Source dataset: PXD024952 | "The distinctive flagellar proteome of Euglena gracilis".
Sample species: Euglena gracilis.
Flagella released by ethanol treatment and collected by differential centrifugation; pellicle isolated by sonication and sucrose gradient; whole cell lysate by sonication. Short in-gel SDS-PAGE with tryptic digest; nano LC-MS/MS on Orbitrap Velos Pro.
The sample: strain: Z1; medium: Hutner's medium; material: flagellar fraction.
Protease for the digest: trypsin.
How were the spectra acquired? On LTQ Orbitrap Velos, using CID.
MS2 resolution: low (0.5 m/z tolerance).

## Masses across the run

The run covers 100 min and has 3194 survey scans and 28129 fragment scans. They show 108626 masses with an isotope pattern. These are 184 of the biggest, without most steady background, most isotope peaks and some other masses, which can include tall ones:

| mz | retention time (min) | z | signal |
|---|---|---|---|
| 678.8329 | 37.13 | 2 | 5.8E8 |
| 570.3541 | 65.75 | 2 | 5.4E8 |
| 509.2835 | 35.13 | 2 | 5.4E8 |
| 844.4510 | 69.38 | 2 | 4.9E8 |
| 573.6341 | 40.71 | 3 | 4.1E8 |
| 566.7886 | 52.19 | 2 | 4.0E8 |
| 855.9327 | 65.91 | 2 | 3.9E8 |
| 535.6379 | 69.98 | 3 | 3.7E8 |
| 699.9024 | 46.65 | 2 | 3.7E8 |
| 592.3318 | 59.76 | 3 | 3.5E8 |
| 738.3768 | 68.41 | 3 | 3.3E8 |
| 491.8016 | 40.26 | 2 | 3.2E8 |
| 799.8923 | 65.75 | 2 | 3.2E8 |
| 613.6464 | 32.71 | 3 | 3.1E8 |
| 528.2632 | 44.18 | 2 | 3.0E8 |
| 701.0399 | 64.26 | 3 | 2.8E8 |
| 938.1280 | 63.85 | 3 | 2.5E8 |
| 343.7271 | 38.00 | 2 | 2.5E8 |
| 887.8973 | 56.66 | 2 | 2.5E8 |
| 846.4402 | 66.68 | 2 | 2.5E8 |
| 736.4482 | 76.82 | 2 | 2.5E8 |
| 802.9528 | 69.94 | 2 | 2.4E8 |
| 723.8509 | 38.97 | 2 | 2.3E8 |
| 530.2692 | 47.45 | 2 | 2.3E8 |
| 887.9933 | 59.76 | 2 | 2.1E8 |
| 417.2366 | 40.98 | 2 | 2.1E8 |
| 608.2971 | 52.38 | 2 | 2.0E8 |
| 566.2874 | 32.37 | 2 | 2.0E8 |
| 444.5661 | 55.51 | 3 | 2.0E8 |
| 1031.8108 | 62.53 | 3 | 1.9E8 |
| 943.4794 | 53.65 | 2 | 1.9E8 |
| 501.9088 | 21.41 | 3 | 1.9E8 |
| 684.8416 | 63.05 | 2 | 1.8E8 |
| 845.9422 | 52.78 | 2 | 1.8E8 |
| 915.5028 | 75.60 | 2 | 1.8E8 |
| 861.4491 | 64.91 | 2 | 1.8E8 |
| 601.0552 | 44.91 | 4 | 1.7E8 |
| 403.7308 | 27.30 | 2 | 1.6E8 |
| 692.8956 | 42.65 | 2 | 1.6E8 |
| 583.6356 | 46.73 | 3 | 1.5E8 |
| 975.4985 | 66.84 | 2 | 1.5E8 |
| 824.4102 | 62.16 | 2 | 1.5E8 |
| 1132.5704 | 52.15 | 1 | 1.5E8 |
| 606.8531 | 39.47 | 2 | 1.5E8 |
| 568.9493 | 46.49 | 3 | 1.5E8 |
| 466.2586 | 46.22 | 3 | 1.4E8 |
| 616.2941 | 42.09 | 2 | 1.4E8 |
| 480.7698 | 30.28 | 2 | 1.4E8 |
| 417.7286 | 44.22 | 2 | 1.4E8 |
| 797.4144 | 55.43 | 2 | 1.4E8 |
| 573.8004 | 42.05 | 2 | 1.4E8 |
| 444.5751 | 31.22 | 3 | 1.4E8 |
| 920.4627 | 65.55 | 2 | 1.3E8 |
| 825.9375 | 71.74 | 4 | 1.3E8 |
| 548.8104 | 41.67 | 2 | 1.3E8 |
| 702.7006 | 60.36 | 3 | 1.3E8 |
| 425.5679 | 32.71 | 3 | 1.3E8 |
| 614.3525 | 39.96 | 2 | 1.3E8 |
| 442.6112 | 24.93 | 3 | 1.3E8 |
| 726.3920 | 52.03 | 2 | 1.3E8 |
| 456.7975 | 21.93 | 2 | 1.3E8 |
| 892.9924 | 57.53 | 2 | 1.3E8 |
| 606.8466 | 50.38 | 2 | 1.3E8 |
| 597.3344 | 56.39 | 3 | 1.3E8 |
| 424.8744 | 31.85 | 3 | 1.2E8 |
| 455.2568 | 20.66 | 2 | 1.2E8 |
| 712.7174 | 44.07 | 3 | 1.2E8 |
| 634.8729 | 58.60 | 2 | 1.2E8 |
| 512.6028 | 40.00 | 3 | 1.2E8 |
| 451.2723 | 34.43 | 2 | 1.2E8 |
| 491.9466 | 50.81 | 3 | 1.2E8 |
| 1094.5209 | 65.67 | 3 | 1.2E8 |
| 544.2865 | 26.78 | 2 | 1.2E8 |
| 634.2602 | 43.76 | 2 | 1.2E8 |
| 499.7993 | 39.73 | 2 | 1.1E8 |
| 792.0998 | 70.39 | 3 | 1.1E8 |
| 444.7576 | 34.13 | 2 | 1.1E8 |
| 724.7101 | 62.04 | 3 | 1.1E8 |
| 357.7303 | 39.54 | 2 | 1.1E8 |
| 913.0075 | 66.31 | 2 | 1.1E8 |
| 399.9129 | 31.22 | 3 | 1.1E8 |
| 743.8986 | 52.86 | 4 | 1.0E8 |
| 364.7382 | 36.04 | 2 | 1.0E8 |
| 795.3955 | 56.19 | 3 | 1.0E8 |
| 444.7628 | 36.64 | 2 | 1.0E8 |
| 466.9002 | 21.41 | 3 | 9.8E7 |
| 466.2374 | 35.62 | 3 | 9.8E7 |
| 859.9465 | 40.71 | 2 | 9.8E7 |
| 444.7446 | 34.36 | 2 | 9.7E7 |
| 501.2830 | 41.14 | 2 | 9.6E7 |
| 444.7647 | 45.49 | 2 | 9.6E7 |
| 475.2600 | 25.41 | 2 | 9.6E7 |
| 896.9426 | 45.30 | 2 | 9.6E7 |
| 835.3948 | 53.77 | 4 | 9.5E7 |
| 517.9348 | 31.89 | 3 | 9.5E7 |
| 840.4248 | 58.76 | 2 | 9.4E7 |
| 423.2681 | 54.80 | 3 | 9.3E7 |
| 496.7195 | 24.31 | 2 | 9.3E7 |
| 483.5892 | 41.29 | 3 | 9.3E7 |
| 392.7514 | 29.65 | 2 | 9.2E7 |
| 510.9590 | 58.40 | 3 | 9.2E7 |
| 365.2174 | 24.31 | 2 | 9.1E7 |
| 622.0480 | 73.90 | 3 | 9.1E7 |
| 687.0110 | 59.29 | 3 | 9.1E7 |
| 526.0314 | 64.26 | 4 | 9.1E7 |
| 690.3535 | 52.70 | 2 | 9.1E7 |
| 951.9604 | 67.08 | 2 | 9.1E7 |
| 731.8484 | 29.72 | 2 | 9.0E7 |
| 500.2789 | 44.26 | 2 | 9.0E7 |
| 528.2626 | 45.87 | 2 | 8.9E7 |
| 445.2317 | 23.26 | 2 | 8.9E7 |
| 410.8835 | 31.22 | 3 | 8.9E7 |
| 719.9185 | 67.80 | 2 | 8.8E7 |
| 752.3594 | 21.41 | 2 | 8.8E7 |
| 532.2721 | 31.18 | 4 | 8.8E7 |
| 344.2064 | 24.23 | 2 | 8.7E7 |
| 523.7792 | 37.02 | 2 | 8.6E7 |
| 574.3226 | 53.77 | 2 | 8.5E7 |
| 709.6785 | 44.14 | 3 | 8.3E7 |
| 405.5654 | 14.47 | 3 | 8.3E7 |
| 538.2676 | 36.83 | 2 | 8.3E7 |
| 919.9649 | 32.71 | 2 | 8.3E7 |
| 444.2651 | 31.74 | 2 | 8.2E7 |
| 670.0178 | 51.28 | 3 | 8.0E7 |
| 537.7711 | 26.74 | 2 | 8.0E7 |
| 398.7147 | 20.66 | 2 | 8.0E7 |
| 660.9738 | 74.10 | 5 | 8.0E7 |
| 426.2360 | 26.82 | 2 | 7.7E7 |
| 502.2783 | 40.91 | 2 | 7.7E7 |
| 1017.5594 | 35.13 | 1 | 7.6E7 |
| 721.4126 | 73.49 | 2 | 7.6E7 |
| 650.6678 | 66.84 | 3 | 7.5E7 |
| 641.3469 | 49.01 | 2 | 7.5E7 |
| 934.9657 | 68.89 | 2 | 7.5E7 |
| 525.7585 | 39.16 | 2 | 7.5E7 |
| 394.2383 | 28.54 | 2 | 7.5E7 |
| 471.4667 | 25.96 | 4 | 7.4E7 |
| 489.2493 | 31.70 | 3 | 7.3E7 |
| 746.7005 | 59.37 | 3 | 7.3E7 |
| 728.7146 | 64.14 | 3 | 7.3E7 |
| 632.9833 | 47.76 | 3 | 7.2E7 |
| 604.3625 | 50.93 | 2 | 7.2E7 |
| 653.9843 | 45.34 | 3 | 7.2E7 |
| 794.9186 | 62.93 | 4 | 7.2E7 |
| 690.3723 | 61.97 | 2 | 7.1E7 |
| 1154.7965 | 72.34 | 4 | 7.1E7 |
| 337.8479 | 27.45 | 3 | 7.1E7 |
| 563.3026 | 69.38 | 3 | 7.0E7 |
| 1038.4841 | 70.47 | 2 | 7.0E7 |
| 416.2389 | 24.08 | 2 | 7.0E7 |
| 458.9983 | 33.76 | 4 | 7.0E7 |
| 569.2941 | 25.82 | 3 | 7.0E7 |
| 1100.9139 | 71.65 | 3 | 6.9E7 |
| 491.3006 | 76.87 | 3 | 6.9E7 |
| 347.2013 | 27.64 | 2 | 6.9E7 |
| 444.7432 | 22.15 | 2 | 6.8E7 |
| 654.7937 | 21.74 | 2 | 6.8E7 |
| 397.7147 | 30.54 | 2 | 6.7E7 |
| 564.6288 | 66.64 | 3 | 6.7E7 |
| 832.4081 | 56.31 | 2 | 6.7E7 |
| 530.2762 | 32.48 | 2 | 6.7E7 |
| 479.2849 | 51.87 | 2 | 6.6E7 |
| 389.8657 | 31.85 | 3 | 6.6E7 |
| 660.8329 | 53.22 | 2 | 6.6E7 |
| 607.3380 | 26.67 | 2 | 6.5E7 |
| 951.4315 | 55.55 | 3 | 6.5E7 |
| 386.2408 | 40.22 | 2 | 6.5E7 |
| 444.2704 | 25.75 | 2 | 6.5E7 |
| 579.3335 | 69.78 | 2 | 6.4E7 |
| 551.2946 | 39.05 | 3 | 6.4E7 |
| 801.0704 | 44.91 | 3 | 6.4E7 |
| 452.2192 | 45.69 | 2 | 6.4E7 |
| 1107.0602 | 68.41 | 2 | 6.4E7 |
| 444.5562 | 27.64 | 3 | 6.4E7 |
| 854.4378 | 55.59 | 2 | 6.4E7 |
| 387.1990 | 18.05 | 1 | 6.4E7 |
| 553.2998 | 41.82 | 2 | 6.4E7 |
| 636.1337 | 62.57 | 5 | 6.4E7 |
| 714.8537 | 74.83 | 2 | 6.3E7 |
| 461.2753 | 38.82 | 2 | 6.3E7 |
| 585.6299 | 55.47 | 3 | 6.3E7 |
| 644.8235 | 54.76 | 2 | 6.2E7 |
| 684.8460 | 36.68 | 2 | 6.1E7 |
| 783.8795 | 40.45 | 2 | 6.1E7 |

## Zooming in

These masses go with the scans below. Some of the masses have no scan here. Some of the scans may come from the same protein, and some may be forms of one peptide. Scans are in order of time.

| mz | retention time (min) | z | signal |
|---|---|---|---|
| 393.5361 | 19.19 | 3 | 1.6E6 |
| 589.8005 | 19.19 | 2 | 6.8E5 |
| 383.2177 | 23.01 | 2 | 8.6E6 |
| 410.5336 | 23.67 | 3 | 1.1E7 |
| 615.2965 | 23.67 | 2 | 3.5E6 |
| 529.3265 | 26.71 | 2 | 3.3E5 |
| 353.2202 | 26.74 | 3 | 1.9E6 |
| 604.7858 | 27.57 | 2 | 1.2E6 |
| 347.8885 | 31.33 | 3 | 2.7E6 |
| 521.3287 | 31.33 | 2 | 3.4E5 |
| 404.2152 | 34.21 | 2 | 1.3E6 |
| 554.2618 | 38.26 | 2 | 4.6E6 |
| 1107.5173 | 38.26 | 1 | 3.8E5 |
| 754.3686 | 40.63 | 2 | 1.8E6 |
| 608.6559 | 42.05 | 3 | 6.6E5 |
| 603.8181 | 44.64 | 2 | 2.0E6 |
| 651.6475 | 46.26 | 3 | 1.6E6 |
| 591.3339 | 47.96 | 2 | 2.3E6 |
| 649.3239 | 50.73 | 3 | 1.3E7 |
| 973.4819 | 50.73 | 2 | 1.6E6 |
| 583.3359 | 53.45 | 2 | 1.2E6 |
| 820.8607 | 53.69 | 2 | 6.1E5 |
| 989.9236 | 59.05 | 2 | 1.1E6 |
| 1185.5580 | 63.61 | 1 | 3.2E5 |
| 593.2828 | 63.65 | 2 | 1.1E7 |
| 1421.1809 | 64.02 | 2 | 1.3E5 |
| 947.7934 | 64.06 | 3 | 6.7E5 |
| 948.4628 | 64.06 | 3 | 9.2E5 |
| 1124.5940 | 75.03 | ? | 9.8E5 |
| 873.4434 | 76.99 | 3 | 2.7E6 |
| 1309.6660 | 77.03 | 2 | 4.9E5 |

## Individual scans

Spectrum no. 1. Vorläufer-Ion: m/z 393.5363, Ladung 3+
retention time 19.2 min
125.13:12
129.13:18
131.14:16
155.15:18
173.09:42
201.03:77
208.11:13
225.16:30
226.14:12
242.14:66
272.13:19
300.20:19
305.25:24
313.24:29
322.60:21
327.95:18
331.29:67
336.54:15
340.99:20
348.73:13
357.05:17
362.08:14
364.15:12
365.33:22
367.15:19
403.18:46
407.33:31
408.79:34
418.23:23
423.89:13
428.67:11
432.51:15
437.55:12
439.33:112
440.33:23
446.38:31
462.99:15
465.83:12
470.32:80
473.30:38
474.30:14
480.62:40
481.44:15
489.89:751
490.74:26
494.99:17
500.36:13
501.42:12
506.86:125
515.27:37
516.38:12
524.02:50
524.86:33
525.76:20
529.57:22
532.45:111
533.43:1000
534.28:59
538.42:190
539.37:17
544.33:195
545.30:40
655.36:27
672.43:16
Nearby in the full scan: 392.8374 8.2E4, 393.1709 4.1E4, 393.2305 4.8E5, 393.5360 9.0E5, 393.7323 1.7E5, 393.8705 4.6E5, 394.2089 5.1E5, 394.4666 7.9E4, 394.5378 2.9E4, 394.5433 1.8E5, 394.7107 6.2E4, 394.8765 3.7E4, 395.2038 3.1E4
Explained peaks: y3 +TGK = 305.25; y4 +L = 418.23; y6^2 +KD = 331.29; y8^2 +DD = 446.38; y9^2 +S = 489.89; b2 +LS = 201.03; b4 +SD = 403.18; a2 = 173.09; y10^2 or y5 = 533.43
Peptide candidates:
* LSSDDKDLTGK, 0.99

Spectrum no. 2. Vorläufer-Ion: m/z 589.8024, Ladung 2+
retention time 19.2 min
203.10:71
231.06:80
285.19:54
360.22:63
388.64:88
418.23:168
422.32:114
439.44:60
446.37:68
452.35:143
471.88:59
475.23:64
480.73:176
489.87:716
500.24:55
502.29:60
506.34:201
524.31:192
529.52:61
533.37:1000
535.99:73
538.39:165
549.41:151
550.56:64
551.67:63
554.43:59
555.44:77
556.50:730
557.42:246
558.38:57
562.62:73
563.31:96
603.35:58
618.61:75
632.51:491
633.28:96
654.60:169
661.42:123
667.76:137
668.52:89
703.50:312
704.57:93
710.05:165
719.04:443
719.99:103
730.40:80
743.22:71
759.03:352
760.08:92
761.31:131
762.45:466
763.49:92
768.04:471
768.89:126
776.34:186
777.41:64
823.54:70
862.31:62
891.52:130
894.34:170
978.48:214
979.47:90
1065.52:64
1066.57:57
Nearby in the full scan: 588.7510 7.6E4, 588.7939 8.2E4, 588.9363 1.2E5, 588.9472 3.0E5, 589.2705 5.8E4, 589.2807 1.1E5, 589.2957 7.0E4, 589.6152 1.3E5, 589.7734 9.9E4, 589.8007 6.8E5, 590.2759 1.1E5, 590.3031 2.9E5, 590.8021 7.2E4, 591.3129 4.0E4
Same neutral mass as scan 1, at another charge and at about the same time. The peaks in common include scan 1's y4, y8^2 and y9^2.
Explained peaks: y4 = 418.23; y5 +D = 533.37; y6 +K = 661.42; y7 +D = 776.34; y7^2 = 388.64; y8 +D = 891.52; y8^2 = 446.37; y9 +S = 978.48; y9^2 = 489.87; y10 +S = 1065.52; b7 = 761.31; b5-H2O = 500.24; b7-H2O = 743.22; y7 isotope = 777.41; y9 isotope = 979.47
Peptide candidates:
* LSSDDKDLTGK, 0.99

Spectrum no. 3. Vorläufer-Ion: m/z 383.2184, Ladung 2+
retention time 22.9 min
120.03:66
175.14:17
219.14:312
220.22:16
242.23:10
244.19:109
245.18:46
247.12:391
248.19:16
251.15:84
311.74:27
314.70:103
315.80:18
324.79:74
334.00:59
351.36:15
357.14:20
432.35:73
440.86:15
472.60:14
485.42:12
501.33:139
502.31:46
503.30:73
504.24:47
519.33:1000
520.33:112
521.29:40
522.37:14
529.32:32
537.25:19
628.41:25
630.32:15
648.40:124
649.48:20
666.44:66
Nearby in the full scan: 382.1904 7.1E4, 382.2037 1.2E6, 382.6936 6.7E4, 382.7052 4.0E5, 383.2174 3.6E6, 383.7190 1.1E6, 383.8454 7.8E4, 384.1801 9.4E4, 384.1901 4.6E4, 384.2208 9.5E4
Explained peaks: y4 = 432.35; y5 +S = 519.33; y6 +F = 666.44; b2 +VF = 247.12; y5-H2O = 501.33; y5-H2O^2 = 251.15; y6-H2O = 648.40; y6-H2O^2 = 324.79; a2 = 219.14; Imm-F = 120.03; y5 isotope = 520.33; y6-H2O isotope = 649.48
Peptide candidates:
* VFSGTVR, 0.75
* another sequence or form, 0.25

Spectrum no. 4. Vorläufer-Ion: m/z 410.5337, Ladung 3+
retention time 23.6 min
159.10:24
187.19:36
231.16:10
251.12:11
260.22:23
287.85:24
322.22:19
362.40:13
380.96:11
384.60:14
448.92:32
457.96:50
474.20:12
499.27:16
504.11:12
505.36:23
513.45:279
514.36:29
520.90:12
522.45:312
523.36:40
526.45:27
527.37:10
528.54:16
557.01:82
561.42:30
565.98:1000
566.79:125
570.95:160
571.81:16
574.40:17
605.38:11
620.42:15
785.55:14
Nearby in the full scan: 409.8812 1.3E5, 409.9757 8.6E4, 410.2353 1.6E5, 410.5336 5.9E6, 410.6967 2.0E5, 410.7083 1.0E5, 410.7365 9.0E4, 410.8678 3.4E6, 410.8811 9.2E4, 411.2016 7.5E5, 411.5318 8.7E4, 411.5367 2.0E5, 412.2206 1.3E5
Explained peaks: y2 +LK = 260.22; y4 +EH = 526.45; y7^2 +EC(+57.02)V = 457.96; y8^2 +E = 522.45; y9^2 +S = 565.98; b2 +VS = 187.19; y7-H2O^2 = 448.92; y8-H2O^2 = 513.45; y9-H2O^2 = 557.01; a2 = 159.10; y4 isotope = 527.37
Peptide candidates:
* VSEEC(+57.02)VEHLK, 0.99

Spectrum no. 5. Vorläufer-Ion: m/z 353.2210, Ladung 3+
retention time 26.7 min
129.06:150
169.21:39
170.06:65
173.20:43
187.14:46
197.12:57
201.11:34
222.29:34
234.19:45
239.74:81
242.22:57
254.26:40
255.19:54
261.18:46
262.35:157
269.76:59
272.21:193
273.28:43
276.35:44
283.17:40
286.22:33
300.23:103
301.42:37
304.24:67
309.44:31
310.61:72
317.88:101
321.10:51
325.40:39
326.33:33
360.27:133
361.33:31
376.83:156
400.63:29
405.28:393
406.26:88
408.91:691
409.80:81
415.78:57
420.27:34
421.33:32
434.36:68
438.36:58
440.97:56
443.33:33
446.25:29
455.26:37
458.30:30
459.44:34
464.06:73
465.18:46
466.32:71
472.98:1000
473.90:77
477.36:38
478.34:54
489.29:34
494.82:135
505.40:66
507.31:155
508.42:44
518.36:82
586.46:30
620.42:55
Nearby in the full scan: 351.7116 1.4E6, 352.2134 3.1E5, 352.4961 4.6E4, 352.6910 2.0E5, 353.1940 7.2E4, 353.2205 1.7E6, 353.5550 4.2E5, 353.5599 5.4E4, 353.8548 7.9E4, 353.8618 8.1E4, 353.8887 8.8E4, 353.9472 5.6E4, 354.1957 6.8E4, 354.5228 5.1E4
Explained peaks: y2 +NK = 261.18; y3 +V = 360.27; y4 +M(+15.99) = 507.31; y5 +L = 620.42; y7^2 +PV = 408.91; y8^2 +K = 472.98; b2 +IK = 242.22; b4 +PV = 438.36; y1-H2O = 129.06; y3 isotope = 361.33; y4 isotope = 508.42
Peptide candidates:
* IKPVLM(+15.99)VNK, 0.99

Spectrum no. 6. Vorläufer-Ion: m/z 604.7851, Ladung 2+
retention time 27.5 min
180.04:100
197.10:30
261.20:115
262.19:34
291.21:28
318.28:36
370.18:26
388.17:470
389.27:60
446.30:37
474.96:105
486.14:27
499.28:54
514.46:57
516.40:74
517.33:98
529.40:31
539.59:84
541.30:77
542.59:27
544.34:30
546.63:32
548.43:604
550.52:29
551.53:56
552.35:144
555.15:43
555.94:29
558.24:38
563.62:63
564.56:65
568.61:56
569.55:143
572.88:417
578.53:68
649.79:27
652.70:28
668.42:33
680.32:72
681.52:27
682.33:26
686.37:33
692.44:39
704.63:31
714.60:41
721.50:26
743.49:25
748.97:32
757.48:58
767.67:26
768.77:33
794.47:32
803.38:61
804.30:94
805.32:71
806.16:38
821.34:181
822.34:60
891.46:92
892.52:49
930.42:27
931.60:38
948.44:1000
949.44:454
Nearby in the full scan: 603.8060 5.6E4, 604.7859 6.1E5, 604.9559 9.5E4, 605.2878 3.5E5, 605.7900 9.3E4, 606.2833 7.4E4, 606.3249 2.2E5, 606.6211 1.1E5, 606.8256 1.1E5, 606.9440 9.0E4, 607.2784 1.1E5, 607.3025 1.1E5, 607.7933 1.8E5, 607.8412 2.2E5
Explained peaks: y3 +GSK = 291.21; y4 +P = 388.17; y5 +E = 517.33; y6 +Y = 680.32; y8 +PN = 891.46; y9 +G = 948.44; y9^2 = 474.96; y10^2 +M(+15.99) = 548.43; b2 +IM(+15.99) = 261.20; b3 +G = 318.28; b6 +PNY = 692.44; b7 +E = 821.34; y4-H2O = 370.18; y5-H2O = 499.28; y9-H2O = 930.42; b7-H2O = 803.38; b7-NH3 = 804.30; y4 isotope = 389.27; y6 isotope = 681.52; b7 isotope = 822.34; y8 isotope = 892.52; y9 isotope = 949.44
Peptide candidates:
* IM(+15.99)GPNYEPGSK, 0.99

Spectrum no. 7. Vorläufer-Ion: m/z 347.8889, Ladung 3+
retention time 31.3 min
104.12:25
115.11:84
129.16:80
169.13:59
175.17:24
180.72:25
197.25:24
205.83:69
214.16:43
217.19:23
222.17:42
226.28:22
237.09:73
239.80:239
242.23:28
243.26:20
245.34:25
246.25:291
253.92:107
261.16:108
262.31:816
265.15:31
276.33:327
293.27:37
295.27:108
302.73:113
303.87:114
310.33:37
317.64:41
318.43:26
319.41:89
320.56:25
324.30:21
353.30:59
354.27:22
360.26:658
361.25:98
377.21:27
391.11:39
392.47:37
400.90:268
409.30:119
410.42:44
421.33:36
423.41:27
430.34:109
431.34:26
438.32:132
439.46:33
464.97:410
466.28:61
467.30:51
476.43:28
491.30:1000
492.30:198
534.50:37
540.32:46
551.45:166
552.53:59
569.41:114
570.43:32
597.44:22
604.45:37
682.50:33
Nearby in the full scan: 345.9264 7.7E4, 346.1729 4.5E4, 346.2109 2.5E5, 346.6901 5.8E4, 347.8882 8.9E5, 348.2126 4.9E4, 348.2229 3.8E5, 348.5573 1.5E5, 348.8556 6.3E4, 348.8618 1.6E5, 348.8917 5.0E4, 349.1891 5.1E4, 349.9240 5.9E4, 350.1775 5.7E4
Relative to scan 5, this peptide measures about 16.00 Da lighter. The peaks in common include that scan's b2, b4, y2 and y3. Moved by the same mass, divided by the ion's charge: scan 5's y4 to 491.30, y5 to 604.45, y7^2 to 400.90, y8^2 to 464.97.
Explained peaks: y2 +NK = 261.16; y3 +V = 360.26; y4 +M = 491.30; y4^2 = 246.25; y5 +L = 604.45; y5^2 = 302.73; y7^2 +PV = 400.90; y8^2 +K = 464.97; b2 +IK = 242.23; b4 +PV = 438.32; b5 +L = 551.45; b5^2 = 276.33; b6 +M = 682.50; y1-H2O = 129.16; Imm-M = 104.12; y3 isotope = 361.25; b4 isotope = 439.46; y4 isotope = 492.30; b5 isotope = 552.53
Peptide candidates:
* IKPVLMVNK, 0.99

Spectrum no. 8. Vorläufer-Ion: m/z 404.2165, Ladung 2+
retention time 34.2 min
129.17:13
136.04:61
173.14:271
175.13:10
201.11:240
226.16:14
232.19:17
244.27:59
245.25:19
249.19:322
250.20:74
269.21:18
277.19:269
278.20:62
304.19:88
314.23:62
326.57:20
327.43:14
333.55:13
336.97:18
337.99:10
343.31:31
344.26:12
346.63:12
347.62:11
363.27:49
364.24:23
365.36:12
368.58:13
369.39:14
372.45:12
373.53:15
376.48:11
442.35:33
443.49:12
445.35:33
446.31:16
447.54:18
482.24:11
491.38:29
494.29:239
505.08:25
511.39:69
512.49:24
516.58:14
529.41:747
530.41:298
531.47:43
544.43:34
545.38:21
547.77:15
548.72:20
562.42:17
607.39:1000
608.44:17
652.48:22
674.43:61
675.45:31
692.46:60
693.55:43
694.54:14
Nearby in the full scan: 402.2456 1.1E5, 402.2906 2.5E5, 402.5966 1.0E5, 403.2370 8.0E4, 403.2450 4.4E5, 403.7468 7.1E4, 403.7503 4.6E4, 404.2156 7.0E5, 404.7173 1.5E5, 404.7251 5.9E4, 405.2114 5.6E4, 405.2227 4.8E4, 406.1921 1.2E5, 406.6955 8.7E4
Explained peaks: y3 +MGR = 363.27; y4 +M = 494.29; y5 +I = 607.39; y5^2 = 304.19; b2 +TV = 201.11; b3 +I = 314.23; b4 +M = 445.35; a2 = 173.14; y5 isotope = 608.44
Peptide candidates:
* TVIMMGR, 0.95

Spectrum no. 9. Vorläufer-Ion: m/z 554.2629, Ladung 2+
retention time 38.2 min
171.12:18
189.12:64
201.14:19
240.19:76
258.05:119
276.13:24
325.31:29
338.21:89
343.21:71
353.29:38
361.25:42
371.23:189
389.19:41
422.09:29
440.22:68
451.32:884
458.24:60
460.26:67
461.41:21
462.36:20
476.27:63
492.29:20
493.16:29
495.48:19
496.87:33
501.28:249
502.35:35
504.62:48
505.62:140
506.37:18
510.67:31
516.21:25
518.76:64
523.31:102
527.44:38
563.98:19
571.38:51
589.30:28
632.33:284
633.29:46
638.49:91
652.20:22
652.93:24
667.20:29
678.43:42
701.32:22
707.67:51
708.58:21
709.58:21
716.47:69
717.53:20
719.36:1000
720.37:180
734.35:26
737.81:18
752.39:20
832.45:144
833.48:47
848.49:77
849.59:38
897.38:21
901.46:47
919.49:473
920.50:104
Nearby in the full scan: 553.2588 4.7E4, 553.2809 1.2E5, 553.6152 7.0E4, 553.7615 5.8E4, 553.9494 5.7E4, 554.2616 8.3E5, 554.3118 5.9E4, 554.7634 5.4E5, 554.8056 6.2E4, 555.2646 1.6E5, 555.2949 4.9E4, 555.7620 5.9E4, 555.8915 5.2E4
Explained peaks: y2 +YR = 338.21; y3 +Y = 501.28; y4 +M = 632.33; y5 +S = 719.36; y6 +I = 832.45; y7 +S = 919.49; y7^2 = 460.26; b2 +ST = 189.12; b3 +S = 276.13; b4 +I = 389.19; b5 +S = 476.27; y5-H2O = 701.32; y7-H2O = 901.46; y7-H2O^2 = 451.32; b2-H2O = 171.12; b3-H2O = 258.05; b4-H2O = 371.23; b5-H2O = 458.24; b6-H2O = 589.30; b7-H2O = 752.39; a4 = 361.25; y3 isotope = 502.35; y4 isotope = 633.29; y5 isotope = 720.37; y6 isotope = 833.48; y7 isotope = 920.50
Peptide candidates:
* STSISMYYR, 0.99

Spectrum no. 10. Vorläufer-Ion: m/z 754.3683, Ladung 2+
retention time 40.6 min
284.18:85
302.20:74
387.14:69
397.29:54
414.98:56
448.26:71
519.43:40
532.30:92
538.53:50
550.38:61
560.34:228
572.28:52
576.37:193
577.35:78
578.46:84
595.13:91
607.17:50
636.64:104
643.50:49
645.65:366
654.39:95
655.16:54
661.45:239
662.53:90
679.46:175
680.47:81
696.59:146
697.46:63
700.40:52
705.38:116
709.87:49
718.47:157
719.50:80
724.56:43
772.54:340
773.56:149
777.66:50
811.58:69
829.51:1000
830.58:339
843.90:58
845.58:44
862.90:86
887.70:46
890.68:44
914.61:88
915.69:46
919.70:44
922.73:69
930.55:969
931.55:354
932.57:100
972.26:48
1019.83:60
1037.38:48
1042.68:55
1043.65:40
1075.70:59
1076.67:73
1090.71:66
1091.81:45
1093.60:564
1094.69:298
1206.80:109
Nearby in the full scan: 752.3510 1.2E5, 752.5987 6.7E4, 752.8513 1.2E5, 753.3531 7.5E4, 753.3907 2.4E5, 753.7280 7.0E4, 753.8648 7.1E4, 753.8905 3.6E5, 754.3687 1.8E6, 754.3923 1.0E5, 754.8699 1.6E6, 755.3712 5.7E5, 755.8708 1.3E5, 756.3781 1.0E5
Explained peaks: y4 = 448.26; y5 +A = 519.43; y6 +G = 576.37; y8 +PV = 772.54; y9 +G = 829.51; y10 +T = 930.55; y11 +Y = 1093.60; y12 +L = 1206.80; y13^2 +T = 654.39; b3 +AET = 302.20; b5 +LY = 578.46; b6 +T = 679.46; b9 +GPV = 932.57; y9-H2O = 811.58; y11-NH3 = 1076.67; y12-H2O^2 = 595.13; y13-H2O^2 = 645.65; b3-H2O = 284.18; b4-H2O = 397.29; b5-H2O = 560.34; b6-H2O = 661.45; b7-H2O = 718.47; b9-H2O = 914.61; b11-H2O = 1042.68; a5 = 550.38; y6 isotope = 577.35; b6-H2O isotope = 662.53; b6 isotope = 680.47; b7-H2O isotope = 719.50; y8 isotope = 773.56; y9 isotope = 830.58; b9-H2O isotope = 915.69; y10 isotope = 931.55; b11-H2O isotope = 1043.65; y11 isotope = 1094.69
Peptide candidates:
* AETLYTGPVGADADK, 0.99

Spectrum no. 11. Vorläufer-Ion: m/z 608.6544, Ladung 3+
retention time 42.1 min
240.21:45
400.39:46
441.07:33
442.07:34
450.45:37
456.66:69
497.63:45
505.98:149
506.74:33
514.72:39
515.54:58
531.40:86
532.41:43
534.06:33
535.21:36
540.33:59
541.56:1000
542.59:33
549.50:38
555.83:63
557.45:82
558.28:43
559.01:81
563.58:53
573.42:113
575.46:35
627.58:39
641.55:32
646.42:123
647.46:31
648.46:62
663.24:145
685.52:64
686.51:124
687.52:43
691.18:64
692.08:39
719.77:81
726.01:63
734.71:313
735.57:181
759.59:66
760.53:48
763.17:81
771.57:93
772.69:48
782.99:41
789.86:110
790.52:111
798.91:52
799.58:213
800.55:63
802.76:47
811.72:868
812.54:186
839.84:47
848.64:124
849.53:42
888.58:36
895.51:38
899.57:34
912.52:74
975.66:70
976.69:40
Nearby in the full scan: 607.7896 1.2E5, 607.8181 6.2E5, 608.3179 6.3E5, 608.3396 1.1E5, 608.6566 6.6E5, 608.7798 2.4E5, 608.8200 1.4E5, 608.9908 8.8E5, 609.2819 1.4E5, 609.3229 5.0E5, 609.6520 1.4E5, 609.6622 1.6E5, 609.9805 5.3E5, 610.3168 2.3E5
Explained peaks: y4 = 557.45; y5 +E = 686.51; y6 +I = 799.58; y12^2 = 734.71; y14^2 +VE = 848.64; b13^2 = 782.99; y5 isotope = 687.52; y6 isotope = 800.55
Peptide candidates:
* KVEPWTNGIIEHC(+57.02)LK, 0.98

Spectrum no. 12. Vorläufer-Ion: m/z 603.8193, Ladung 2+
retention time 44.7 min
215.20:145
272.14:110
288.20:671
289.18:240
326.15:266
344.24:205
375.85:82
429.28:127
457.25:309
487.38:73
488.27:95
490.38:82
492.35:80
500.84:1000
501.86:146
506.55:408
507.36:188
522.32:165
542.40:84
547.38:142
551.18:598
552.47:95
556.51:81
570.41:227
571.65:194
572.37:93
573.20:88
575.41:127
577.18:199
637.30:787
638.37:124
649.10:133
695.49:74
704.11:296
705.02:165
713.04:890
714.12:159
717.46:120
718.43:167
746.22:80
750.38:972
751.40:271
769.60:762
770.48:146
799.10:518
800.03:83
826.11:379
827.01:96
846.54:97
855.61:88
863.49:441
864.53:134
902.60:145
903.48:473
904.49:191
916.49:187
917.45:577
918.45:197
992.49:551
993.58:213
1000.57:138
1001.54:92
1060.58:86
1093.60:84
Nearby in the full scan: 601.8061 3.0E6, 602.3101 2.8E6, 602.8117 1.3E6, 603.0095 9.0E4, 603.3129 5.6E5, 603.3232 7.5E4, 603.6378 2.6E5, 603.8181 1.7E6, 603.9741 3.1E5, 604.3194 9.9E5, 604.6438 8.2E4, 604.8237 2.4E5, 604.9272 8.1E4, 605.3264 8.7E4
Explained peaks: y4 = 522.32; y5 +D = 637.30; y6 +I = 750.38; y6^2 = 375.85; y7 +I = 863.49; y8 +E = 992.49; y9 +T = 1093.60; y9^2 = 547.38; b2 +IT = 215.20; b3 +E = 344.24; b4 +I = 457.25; b5 +I = 570.41; b9 = 1060.58; b3-H2O = 326.15; a4 = 429.28; a5 = 542.40; y5 isotope = 638.37; y6 isotope = 751.40; y7 isotope = 864.53; y8 isotope = 993.58
Peptide candidates:
* ITEIIDEVM(+15.99)K, 0.99

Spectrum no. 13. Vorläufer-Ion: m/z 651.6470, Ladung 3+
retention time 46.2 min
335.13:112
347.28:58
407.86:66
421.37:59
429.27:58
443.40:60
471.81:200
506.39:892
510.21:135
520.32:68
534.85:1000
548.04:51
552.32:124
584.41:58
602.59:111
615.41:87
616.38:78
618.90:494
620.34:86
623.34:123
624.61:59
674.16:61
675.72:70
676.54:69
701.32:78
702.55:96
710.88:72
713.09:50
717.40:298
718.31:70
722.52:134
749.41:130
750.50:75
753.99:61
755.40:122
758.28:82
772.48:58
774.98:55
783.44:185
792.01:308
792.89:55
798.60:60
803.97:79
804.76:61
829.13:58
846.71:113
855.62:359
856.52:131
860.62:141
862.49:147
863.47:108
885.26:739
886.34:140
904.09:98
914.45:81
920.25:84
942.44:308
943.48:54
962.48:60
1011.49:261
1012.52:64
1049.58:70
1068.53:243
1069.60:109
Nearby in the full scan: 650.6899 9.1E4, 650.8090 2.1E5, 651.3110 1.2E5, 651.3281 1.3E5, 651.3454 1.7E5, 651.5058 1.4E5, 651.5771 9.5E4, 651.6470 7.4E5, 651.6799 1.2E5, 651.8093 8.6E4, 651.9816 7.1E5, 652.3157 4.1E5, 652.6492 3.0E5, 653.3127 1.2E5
Explained peaks: y3 +ISK = 347.28; y4 +Y = 510.21; y5 +L = 623.34; y6 +C(+57.02) = 783.44; y7 +M = 914.45; y8 +P = 1011.49; y8^2 = 506.39; y9 +G = 1068.53; y9^2 = 534.85; y11^2 +PA = 618.90; y15^2 = 885.26; b6 = 717.40; b7^2 +P = 407.86; b8^2 +A = 443.40; b9 +G = 942.44; b9^2 = 471.81; b10^2 +P = 520.32; b13^2 +MC(+57.02)L = 722.52; b14^2 +Y = 803.97; b15^2 +I = 860.62; b16^2 +S = 904.09; b6 isotope = 718.31; b9 isotope = 943.48; y8 isotope = 1012.52; y9 isotope = 1069.60
Peptide candidates:
* AIKEC(+57.02)DPAGPMC(+57.02)LYISK, 0.99

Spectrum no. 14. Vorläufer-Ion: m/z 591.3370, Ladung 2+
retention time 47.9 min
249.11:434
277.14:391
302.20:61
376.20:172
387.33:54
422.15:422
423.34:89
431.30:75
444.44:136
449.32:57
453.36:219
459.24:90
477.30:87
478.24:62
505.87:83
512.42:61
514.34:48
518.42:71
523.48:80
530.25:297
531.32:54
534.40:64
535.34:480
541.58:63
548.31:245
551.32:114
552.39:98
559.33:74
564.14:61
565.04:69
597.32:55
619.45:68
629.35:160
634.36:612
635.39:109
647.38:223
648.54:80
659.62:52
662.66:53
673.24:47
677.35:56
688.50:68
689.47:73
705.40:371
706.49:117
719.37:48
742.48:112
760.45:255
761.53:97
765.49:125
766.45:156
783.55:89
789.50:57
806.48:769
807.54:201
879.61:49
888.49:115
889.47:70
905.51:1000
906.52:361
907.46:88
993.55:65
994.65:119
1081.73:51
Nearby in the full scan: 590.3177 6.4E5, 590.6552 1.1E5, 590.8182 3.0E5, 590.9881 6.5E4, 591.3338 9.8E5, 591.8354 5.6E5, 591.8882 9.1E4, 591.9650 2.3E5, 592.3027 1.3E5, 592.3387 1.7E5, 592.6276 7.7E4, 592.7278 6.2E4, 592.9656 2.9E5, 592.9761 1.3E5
Explained peaks: y3 +M(+15.99)QK = 422.15; y4 +L = 535.34; y5 +V = 634.36; y6 +A = 705.40; y7 +T = 806.48; y8 +V = 905.51; y8^2 = 453.36; b2 +YI = 277.14; b3 +V = 376.20; b4 +T = 477.30; b5 +A = 548.31; b6 +V = 647.38; b7 +L = 760.45; y7-NH3 = 789.50; y8-NH3 = 888.49; y8-H2O^2 = 444.44; b4-H2O = 459.24; b5-H2O = 530.25; b6-H2O = 629.35; b7-H2O = 742.48; a2 = 249.11; a4 = 449.32; a6 = 619.45; y3 isotope = 423.34; y5 isotope = 635.39; b6 isotope = 648.54; y6 isotope = 706.49; b7 isotope = 761.53; y7 isotope = 807.54; y8 isotope = 906.52
Peptide candidates:
* YIVTAVLM(+15.99)QK, 0.99

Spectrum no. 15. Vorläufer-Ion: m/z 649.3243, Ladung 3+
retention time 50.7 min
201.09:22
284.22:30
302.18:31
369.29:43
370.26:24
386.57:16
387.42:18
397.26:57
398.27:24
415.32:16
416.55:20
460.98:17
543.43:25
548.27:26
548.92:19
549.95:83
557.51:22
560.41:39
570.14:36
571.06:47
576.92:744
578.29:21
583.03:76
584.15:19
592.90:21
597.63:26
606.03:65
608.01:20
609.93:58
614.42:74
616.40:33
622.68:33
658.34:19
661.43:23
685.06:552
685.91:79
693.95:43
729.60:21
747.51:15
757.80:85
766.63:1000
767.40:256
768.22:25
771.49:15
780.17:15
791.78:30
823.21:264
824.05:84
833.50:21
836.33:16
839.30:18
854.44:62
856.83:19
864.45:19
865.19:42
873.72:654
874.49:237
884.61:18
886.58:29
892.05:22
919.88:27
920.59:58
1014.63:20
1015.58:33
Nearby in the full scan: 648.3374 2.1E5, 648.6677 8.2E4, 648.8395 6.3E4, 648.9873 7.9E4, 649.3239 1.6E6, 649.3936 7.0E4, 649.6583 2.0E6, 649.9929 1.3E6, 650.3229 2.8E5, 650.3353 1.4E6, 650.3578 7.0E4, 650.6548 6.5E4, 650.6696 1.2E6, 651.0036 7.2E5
Relative to scan 10, the neutral mass is about 438.23 Da heavier. The peaks in common include scan 10's b3 and b5. Moved by the same mass, divided by the ion's charge: that scan's y4 to 886.58 (y7 here), y13^2 to 873.72 (y16^2 here).
Explained peaks: y7 = 886.58; y10^2 +VGA = 557.51; y11^2 +P = 606.03; y13^2 +TG = 685.06; y14^2 +Y = 766.63; y15^2 +L = 823.21; y16^2 +T = 873.72; b2 +AE = 201.09; b3 +T = 302.18; b5 +LY = 578.29; b8 +TGP = 833.50; y16-H2O^3 = 576.92; b4-H2O = 397.26; y14-H2O^2 or y14-NH3^2 = 757.80
Peptide candidates:
* AETLYTGPVGADADKYFK, 0.99

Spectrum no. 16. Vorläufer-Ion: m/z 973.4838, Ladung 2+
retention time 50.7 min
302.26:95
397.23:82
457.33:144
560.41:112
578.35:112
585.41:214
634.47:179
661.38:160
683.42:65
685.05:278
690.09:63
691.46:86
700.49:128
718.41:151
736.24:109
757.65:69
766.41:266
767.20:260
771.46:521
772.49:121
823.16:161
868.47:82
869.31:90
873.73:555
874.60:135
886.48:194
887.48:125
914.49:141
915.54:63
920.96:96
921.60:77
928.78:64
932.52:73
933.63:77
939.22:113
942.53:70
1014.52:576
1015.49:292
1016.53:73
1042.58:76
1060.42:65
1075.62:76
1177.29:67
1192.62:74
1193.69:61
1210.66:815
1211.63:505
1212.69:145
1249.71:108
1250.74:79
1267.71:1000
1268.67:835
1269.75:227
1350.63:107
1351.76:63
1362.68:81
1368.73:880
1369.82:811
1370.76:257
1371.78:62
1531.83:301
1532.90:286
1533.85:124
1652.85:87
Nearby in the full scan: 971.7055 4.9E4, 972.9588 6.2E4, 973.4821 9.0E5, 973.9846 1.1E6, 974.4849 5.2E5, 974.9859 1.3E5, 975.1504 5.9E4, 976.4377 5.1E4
The same neutral mass as scan 15, in a different charge state and at about the same time. The peaks in common include that scan's b3, b5, y7, y13^2, y14^2, y15^2 and y16^2.
Explained peaks: y3 +YFK = 457.33; y4 +K = 585.41; y5 +D = 700.49; y6 +A = 771.46; y7 +D = 886.48; y9 +GA = 1014.52; y11 +PV = 1210.66; y12 +G = 1267.71; y12^2 = 634.47; y13 +T = 1368.73; y13^2 = 685.05; y14 +Y = 1531.83; y14^2 = 766.41; y15^2 +L = 823.16; y16^2 +T = 873.73; b3 +AET = 302.26; b5 +LY = 578.35; b9 = 932.52; b16 = 1652.85; y5-NH3 = 683.42; y7-H2O = 868.47; y11-H2O = 1192.62; y12-H2O = 1249.71; y13-H2O = 1350.63; y14-H2O^2 = 757.65; b4-H2O = 397.23; b5-H2O = 560.41; b6-H2O = 661.38; b7-H2O = 718.41; b9-H2O = 914.49; b11-H2O = 1042.58; y6 isotope = 772.49; y7 isotope = 887.48; y9 isotope = 1015.49; y11 isotope = 1211.63; y12 isotope = 1268.67; y13 isotope = 1369.82; y14 isotope = 1532.90
Peptide candidates:
* AETLYTGPVGADADKYFK, 0.99

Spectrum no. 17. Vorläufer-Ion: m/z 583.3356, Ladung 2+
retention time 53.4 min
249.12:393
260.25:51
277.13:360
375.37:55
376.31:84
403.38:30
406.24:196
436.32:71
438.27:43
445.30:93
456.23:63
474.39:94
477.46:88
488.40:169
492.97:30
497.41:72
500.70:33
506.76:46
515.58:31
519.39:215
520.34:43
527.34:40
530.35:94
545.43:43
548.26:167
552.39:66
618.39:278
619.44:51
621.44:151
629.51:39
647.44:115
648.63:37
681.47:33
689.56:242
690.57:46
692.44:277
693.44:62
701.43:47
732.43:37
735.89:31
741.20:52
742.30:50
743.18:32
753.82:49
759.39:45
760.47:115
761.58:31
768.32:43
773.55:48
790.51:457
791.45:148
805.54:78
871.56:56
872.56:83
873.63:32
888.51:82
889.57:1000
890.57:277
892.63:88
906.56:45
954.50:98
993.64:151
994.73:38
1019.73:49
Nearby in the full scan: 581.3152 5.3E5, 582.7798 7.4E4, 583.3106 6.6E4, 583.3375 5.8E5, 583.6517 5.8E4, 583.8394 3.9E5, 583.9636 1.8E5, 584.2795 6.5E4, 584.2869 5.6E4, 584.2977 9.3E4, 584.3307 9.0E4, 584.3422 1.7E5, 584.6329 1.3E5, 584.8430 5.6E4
Compared with scan 14, the neutral mass is about 16.00 Da lighter. The peaks in common include scan 14's b2, b3, b4, b5, b6 and b7. Moved by the same mass: scan 14's y3 to 406.24, y4 to 519.39, y5 to 618.39, y6 to 689.56, y7 to 790.51.
Explained peaks: y3 +MQK = 406.24; y4 +L = 519.39; y5 +V = 618.39; y6 +A = 689.56; y7 +T = 790.51; y8 +V = 889.57; y8^2 = 445.30; b2 +YI = 277.13; b3 +V = 376.31; b4 +T = 477.46; b5 +A = 548.26; b6 +V = 647.44; b7 +L = 760.47; b9 +MQ = 1019.73; y7-NH3 = 773.55; y8-H2O = 871.56; y8-NH3 = 872.56; b5-H2O = 530.35; b6-H2O = 629.51; a2 = 249.12; b6 isotope = 648.63; y6 isotope = 690.57; b7 isotope = 761.58; y7 isotope = 791.45; y8 isotope = 890.57
Peptide candidates:
* YIVTAVLMQK, 0.99

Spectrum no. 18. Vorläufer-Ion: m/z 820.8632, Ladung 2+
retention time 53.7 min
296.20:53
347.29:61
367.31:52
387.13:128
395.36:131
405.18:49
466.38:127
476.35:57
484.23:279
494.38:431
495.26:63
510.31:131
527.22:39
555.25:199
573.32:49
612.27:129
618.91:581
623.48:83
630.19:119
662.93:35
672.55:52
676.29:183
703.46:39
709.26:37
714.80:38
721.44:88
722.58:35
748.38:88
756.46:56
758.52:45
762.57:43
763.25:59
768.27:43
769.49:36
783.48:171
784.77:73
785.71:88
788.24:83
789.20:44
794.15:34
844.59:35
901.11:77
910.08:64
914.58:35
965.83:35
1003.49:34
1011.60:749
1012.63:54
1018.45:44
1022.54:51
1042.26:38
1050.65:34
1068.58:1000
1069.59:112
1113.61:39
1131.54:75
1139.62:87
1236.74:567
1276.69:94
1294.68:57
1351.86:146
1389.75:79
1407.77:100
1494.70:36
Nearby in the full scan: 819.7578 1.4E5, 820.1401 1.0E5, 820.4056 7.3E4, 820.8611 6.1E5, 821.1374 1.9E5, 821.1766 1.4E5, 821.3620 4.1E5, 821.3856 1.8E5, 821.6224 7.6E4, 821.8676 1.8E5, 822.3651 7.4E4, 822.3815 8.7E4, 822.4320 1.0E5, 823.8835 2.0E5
Compared with scan 13, this peptide measures about 312.21 Da lighter. Shared peaks include scan 13's y3, y4, y5, y6, y7, y8, y9 and y11^2. Moved by the same mass: that scan's b6 to 405.18 (b3 here), b9 to 630.19 (b6 here).
Explained peaks: y3 +ISK = 347.29; y4 +Y = 510.31; y5 +L = 623.48; y6 +C(+57.02) = 783.48; y7 +M = 914.58; y8 +P = 1011.60; y9 +G = 1068.58; y10 +A = 1139.62; y11 +P = 1236.74; y11^2 = 618.91; y12 +D = 1351.86; y12^2 = 676.29; y13^2 +C(+57.02) = 756.46; b3 +EC(+57.02)D = 405.18; b5 +PA = 573.32; b6 +G = 630.19; b9 +PMC(+57.02) = 1018.45; b10 +L = 1131.54; b11 +Y = 1294.68; b12 +I = 1407.77; y9-H2O = 1050.65; b3-H2O = 387.13; b4-H2O = 484.23; b5-H2O = 555.25; b6-H2O = 612.27; b7-H2O = 709.26; b10-H2O = 1113.61; b11-H2O = 1276.69; b12-H2O = 1389.75; y8 isotope = 1012.63; y9 isotope = 1069.59
Peptide candidates:
* EC(+57.02)DPAGPMC(+57.02)LYISK, 0.99

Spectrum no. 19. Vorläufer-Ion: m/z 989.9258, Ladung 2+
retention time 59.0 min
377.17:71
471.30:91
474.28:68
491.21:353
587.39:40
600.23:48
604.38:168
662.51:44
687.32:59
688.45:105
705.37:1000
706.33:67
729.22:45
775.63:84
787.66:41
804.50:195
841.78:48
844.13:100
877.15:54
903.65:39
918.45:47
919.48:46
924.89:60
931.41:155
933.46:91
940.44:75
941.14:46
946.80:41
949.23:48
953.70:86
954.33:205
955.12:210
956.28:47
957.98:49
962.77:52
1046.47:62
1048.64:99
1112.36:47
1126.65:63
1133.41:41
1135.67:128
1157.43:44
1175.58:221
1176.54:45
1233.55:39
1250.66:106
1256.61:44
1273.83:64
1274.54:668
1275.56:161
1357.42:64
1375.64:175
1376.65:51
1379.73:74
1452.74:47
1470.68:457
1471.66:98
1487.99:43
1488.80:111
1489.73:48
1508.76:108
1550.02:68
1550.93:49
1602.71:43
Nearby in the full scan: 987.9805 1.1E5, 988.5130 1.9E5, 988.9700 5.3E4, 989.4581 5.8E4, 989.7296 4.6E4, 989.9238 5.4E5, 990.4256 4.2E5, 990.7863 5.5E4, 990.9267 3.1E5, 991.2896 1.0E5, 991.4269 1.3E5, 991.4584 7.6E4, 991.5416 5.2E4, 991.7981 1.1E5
Explained peaks: y3 +SDR = 377.17; y4 +N = 491.21; y5 +L = 604.38; y6 +T = 705.37; y7 +V = 804.50; y8 +E = 933.46; y9 +D = 1048.64; y10 +S = 1135.67; y11 +D = 1250.66; y12 +E = 1379.73; y13 +E = 1508.76; b4 = 471.30; b5 +E = 600.23; b6 +E = 729.22; b7 +D = 844.13; b8 +S = 931.41; b9 +D = 1046.47; b10 +E = 1175.58; b11 +V = 1274.54; b12 +T = 1375.64; b13 +L = 1488.80; b14 +N = 1602.71; y4-NH3 = 474.28; y5-NH3 = 587.39; y6-H2O = 687.32; y6-NH3 = 688.45; y11-NH3 = 1233.55; b10-H2O = 1157.43; b11-H2O = 1256.61; b13-H2O = 1470.68; y6 isotope = 706.33; b10 isotope = 1176.54; b11 isotope = 1275.56; b12 isotope = 1376.65; b13-H2O isotope = 1471.66; b13 isotope = 1489.73
Peptide candidates:
* (+42.01)-ADEIEEDSDEVTLNSDR, 0.99

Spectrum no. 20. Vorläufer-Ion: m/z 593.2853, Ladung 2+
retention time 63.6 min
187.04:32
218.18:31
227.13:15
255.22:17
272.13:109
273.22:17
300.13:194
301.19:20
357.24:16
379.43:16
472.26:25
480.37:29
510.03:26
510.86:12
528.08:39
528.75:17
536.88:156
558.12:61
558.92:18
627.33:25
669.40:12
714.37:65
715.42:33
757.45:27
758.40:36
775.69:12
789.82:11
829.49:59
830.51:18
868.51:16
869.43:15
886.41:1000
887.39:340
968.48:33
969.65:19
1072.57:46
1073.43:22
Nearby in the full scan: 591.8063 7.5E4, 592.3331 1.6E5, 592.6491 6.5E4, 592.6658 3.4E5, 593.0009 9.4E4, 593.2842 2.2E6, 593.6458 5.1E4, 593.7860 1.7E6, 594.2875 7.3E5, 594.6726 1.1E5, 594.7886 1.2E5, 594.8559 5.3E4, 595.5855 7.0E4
Explained peaks: y2 +AK = 218.18; y4 +FD = 480.37; y5 +F = 627.33; y6 +S = 714.37; y7 +D = 829.49; y8 +G = 886.41; y9 +W = 1072.57; y9^2 = 536.88; b2 +LW = 300.13; b3 +G = 357.24; b4 +D = 472.26; b8 = 968.48; a2 = 272.13; y6 isotope = 715.42; y7 isotope = 830.51; y8 isotope = 887.39; b8 isotope = 969.65; y9 isotope = 1073.43
Peptide candidates:
* LWGDSFFDAK, 0.99

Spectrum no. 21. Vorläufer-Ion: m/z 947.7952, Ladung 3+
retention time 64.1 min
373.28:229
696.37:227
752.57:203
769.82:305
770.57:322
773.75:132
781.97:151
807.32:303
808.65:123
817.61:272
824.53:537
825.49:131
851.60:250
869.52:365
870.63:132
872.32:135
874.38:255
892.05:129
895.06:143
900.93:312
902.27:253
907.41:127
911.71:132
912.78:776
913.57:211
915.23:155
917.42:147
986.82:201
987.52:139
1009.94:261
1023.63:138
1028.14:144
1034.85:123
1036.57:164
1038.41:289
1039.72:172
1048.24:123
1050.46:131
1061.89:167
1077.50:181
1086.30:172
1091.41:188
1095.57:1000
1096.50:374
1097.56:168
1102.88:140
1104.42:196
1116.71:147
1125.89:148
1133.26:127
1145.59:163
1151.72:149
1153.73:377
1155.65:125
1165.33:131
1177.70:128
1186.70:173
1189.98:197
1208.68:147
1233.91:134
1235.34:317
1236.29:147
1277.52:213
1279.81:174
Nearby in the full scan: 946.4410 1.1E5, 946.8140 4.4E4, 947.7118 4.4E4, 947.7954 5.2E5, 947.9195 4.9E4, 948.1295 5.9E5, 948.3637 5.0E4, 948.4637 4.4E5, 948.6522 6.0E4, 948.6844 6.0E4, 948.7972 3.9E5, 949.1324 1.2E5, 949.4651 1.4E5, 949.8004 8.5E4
Explained peaks: y3 +PEK = 373.28; y5 +C(+57.02)Y = 696.37; y6 +Q = 824.53; y8 +DV = 1038.41; y9 +G = 1095.57; y10 +L = 1208.68; y11 +A = 1279.81; y15^2 = 900.93; y18^2 +VAT = 1036.57; y19^2 +V = 1086.30; b8 = 770.57; b9 +V = 869.52; b15^2 = 781.97; b16^2 +A = 817.61; b17^2 +L = 874.38; b20^2 +GDV = 1009.94; b22^2 +QC(+57.02) = 1153.73; b23^2 +Y = 1235.34; b8-H2O = 752.57; b9-H2O = 851.60; b11-H2O = 1023.63; b12-H2O = 1186.70; b16-H2O^2 = 808.65; y6 isotope = 825.49; b9 isotope = 870.63; y9 isotope = 1096.50
Peptide candidates:
* TIGSVNVVVATYNDEALGDVQC(+57.02)YPEK, 0.90

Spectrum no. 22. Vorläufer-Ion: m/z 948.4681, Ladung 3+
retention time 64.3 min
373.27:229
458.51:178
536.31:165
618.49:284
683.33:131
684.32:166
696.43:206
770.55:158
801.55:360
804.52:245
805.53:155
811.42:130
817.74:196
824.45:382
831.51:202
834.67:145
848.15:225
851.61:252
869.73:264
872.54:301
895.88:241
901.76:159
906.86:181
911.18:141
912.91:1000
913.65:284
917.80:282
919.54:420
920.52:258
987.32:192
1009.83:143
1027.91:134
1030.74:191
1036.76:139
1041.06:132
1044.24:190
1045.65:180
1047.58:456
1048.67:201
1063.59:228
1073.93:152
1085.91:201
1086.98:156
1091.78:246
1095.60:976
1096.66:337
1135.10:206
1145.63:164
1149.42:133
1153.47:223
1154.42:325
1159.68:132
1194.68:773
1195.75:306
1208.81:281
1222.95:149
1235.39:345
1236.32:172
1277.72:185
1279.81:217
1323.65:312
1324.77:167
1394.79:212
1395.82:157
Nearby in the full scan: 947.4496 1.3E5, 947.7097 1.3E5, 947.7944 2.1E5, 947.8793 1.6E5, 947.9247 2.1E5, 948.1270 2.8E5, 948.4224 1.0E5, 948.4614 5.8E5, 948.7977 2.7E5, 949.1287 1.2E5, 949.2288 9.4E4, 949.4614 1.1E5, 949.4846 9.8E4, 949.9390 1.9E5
Explained peaks: y3 +PEK = 373.27; y4 +Y = 536.31; y5 +C(+57.02) = 696.43; y6 +Q = 824.45; y9 +GDV = 1095.60; y10 +L = 1208.81; y11 +A = 1279.81; y17^2 = 987.32; y18^2 +V = 1036.76; b5 = 458.51; b8 +NVV = 770.55; b9 +V = 869.73; b16^2 = 817.74; b20^2 = 1009.83; b21^2 +Q = 1073.93; b23^2 +C(+57.02)Y = 1235.39; b9-H2O = 851.61; y9 isotope = 1096.66
Peptide candidates:
* TIGSVNVVVATYNDEALGDVQC(+57.02)YPEK selected as M+2, 0.70
* TIGSVNVVVATYN(+0.98)DEALGDVQC(+57.02)YPEK selected as M+1, 0.20
Deamidation and a 13C precursor both add about 1 Da.

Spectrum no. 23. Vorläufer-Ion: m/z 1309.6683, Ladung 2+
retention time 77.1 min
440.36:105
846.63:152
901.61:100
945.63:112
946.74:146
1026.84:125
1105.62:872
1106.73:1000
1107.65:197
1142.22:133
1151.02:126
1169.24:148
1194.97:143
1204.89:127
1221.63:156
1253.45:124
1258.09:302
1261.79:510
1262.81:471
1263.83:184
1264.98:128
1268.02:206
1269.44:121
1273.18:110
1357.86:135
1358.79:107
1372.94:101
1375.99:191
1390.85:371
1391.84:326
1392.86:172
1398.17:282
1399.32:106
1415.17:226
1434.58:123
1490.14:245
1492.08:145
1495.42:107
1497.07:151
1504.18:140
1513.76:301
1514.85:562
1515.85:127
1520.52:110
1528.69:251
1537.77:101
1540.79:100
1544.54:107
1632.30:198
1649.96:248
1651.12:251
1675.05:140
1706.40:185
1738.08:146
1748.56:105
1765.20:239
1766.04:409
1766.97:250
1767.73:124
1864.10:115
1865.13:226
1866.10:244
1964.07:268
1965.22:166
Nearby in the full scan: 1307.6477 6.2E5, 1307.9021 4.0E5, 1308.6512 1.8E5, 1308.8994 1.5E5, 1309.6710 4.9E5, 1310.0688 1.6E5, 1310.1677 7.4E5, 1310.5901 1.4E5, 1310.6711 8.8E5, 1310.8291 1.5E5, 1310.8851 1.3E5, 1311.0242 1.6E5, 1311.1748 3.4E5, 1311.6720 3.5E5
Explained peaks: y7 = 846.63; y8 +V = 945.63; y9 +C(+57.02) = 1105.62; y10 +V = 1204.89; y11 +G = 1261.79; y12 +E = 1390.85; y13 +V = 1490.14; y14 +C(+57.02) = 1649.96; y15 +D = 1765.20; y16 +V = 1864.10; b13 = 1357.86; b15 +GV = 1513.76; y11 isotope = 1262.81; b13 isotope = 1358.79; y12 isotope = 1391.84; y14 isotope = 1651.12
Peptide candidates:
* VTDGALVVVDC(+57.02)VEGVC(+57.02)VQTETVLR, 0.90

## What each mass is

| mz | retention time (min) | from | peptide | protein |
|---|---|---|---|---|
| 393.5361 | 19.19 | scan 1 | LSSDDKDLTGK | EF2 |
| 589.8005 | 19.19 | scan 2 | LSSDDKDLTGK | EF2 |
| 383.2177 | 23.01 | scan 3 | VFSGTVR (uncertain) | EF2, if the peptide is right |
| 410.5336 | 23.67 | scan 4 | VSEEC(+57.02)VEHLK | EF2 |
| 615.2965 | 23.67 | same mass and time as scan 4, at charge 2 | VSEEC(+57.02)VEHLK | EF2 |
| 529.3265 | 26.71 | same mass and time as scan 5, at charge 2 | IKPVLM(+15.99)VNK | EF2 |
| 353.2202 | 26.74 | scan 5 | IKPVLM(+15.99)VNK | EF2 |
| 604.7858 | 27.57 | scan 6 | IM(+15.99)GPNYEPGSK | EF2 |
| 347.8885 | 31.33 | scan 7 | IKPVLMVNK | EF2 |
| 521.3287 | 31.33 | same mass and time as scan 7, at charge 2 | IKPVLMVNK | EF2 |
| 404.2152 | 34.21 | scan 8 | TVIMMGR | EF2 |
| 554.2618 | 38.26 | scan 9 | STSISMYYR | EF2 |
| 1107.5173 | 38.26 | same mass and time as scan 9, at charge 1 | STSISMYYR | EF2 |
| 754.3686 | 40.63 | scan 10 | AETLYTGPVGADADK | EF2 |
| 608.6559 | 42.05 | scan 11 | KVEPWTNGIIEHC(+57.02)LK | Dynein light chain Tctex-type 1-like protein (S5CK88) |
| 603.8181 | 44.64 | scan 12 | ITEIIDEVM(+15.99)K | Dynein light chain Tctex-type 1-like protein (S5CK88) |
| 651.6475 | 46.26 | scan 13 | AIKEC(+57.02)DPAGPMC(+57.02)LYISK | EF2 |
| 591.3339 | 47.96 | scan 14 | YIVTAVLM(+15.99)QK | Dynein light chain Tctex-type 1-like protein (S5CK88) |
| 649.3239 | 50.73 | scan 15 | AETLYTGPVGADADKYFK | EF2 |
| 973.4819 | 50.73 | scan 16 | AETLYTGPVGADADKYFK | EF2 |
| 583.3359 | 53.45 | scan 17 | YIVTAVLMQK | Dynein light chain Tctex-type 1-like protein (S5CK88) |
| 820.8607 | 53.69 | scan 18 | EC(+57.02)DPAGPMC(+57.02)LYISK | EF2 |
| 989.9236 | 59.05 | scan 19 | (+42.01)-ADEIEEDSDEVTLNSDR | Dynein light chain Tctex-type 1-like protein (S5CK88) |
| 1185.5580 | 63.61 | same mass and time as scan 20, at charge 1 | LWGDSFFDAK | EF2 |
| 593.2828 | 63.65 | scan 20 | LWGDSFFDAK | EF2 |
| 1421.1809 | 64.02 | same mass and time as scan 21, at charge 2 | TIGSVNVVVATYNDEALGDVQC(+57.02)YPEK | EF2 |
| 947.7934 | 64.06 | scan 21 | TIGSVNVVVATYNDEALGDVQC(+57.02)YPEK | EF2 |
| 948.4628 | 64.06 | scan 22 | TIGSVNVVVATYNDEALGDVQC(+57.02)YPEK selected as M+2 (uncertain) | EF2 |
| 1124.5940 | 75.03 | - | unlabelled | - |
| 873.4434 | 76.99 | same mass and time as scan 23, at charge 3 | VTDGALVVVDC(+57.02)VEGVC(+57.02)VQTETVLR | EF2 |
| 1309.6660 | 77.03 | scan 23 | VTDGALVVVDC(+57.02)VEGVC(+57.02)VQTETVLR | EF2 |

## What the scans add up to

- Scans 1, 2, 4, 5, 6, 7, 8, 9, 10, 13, 15, 16, 18, 20, 21, 22 and 23: 13 peptides of Elongation factor 2 (EF2, Q9M655, Euglena gracilis). These scans cover residues 43-61, 88-111, 118-126, 148-173, 211-220, 274-284, 320-354, 383-393 and 404-410 of its 789 residues. Scan 3 may belong here too.
- Scans 11, 12, 14, 17 and 19: 4 peptides of Dynein light chain Tctex-type 1-like protein (S5CK88, Euglena gracilis). These scans cover residues 2-28, 40-54 and 65-74 of its 116 residues.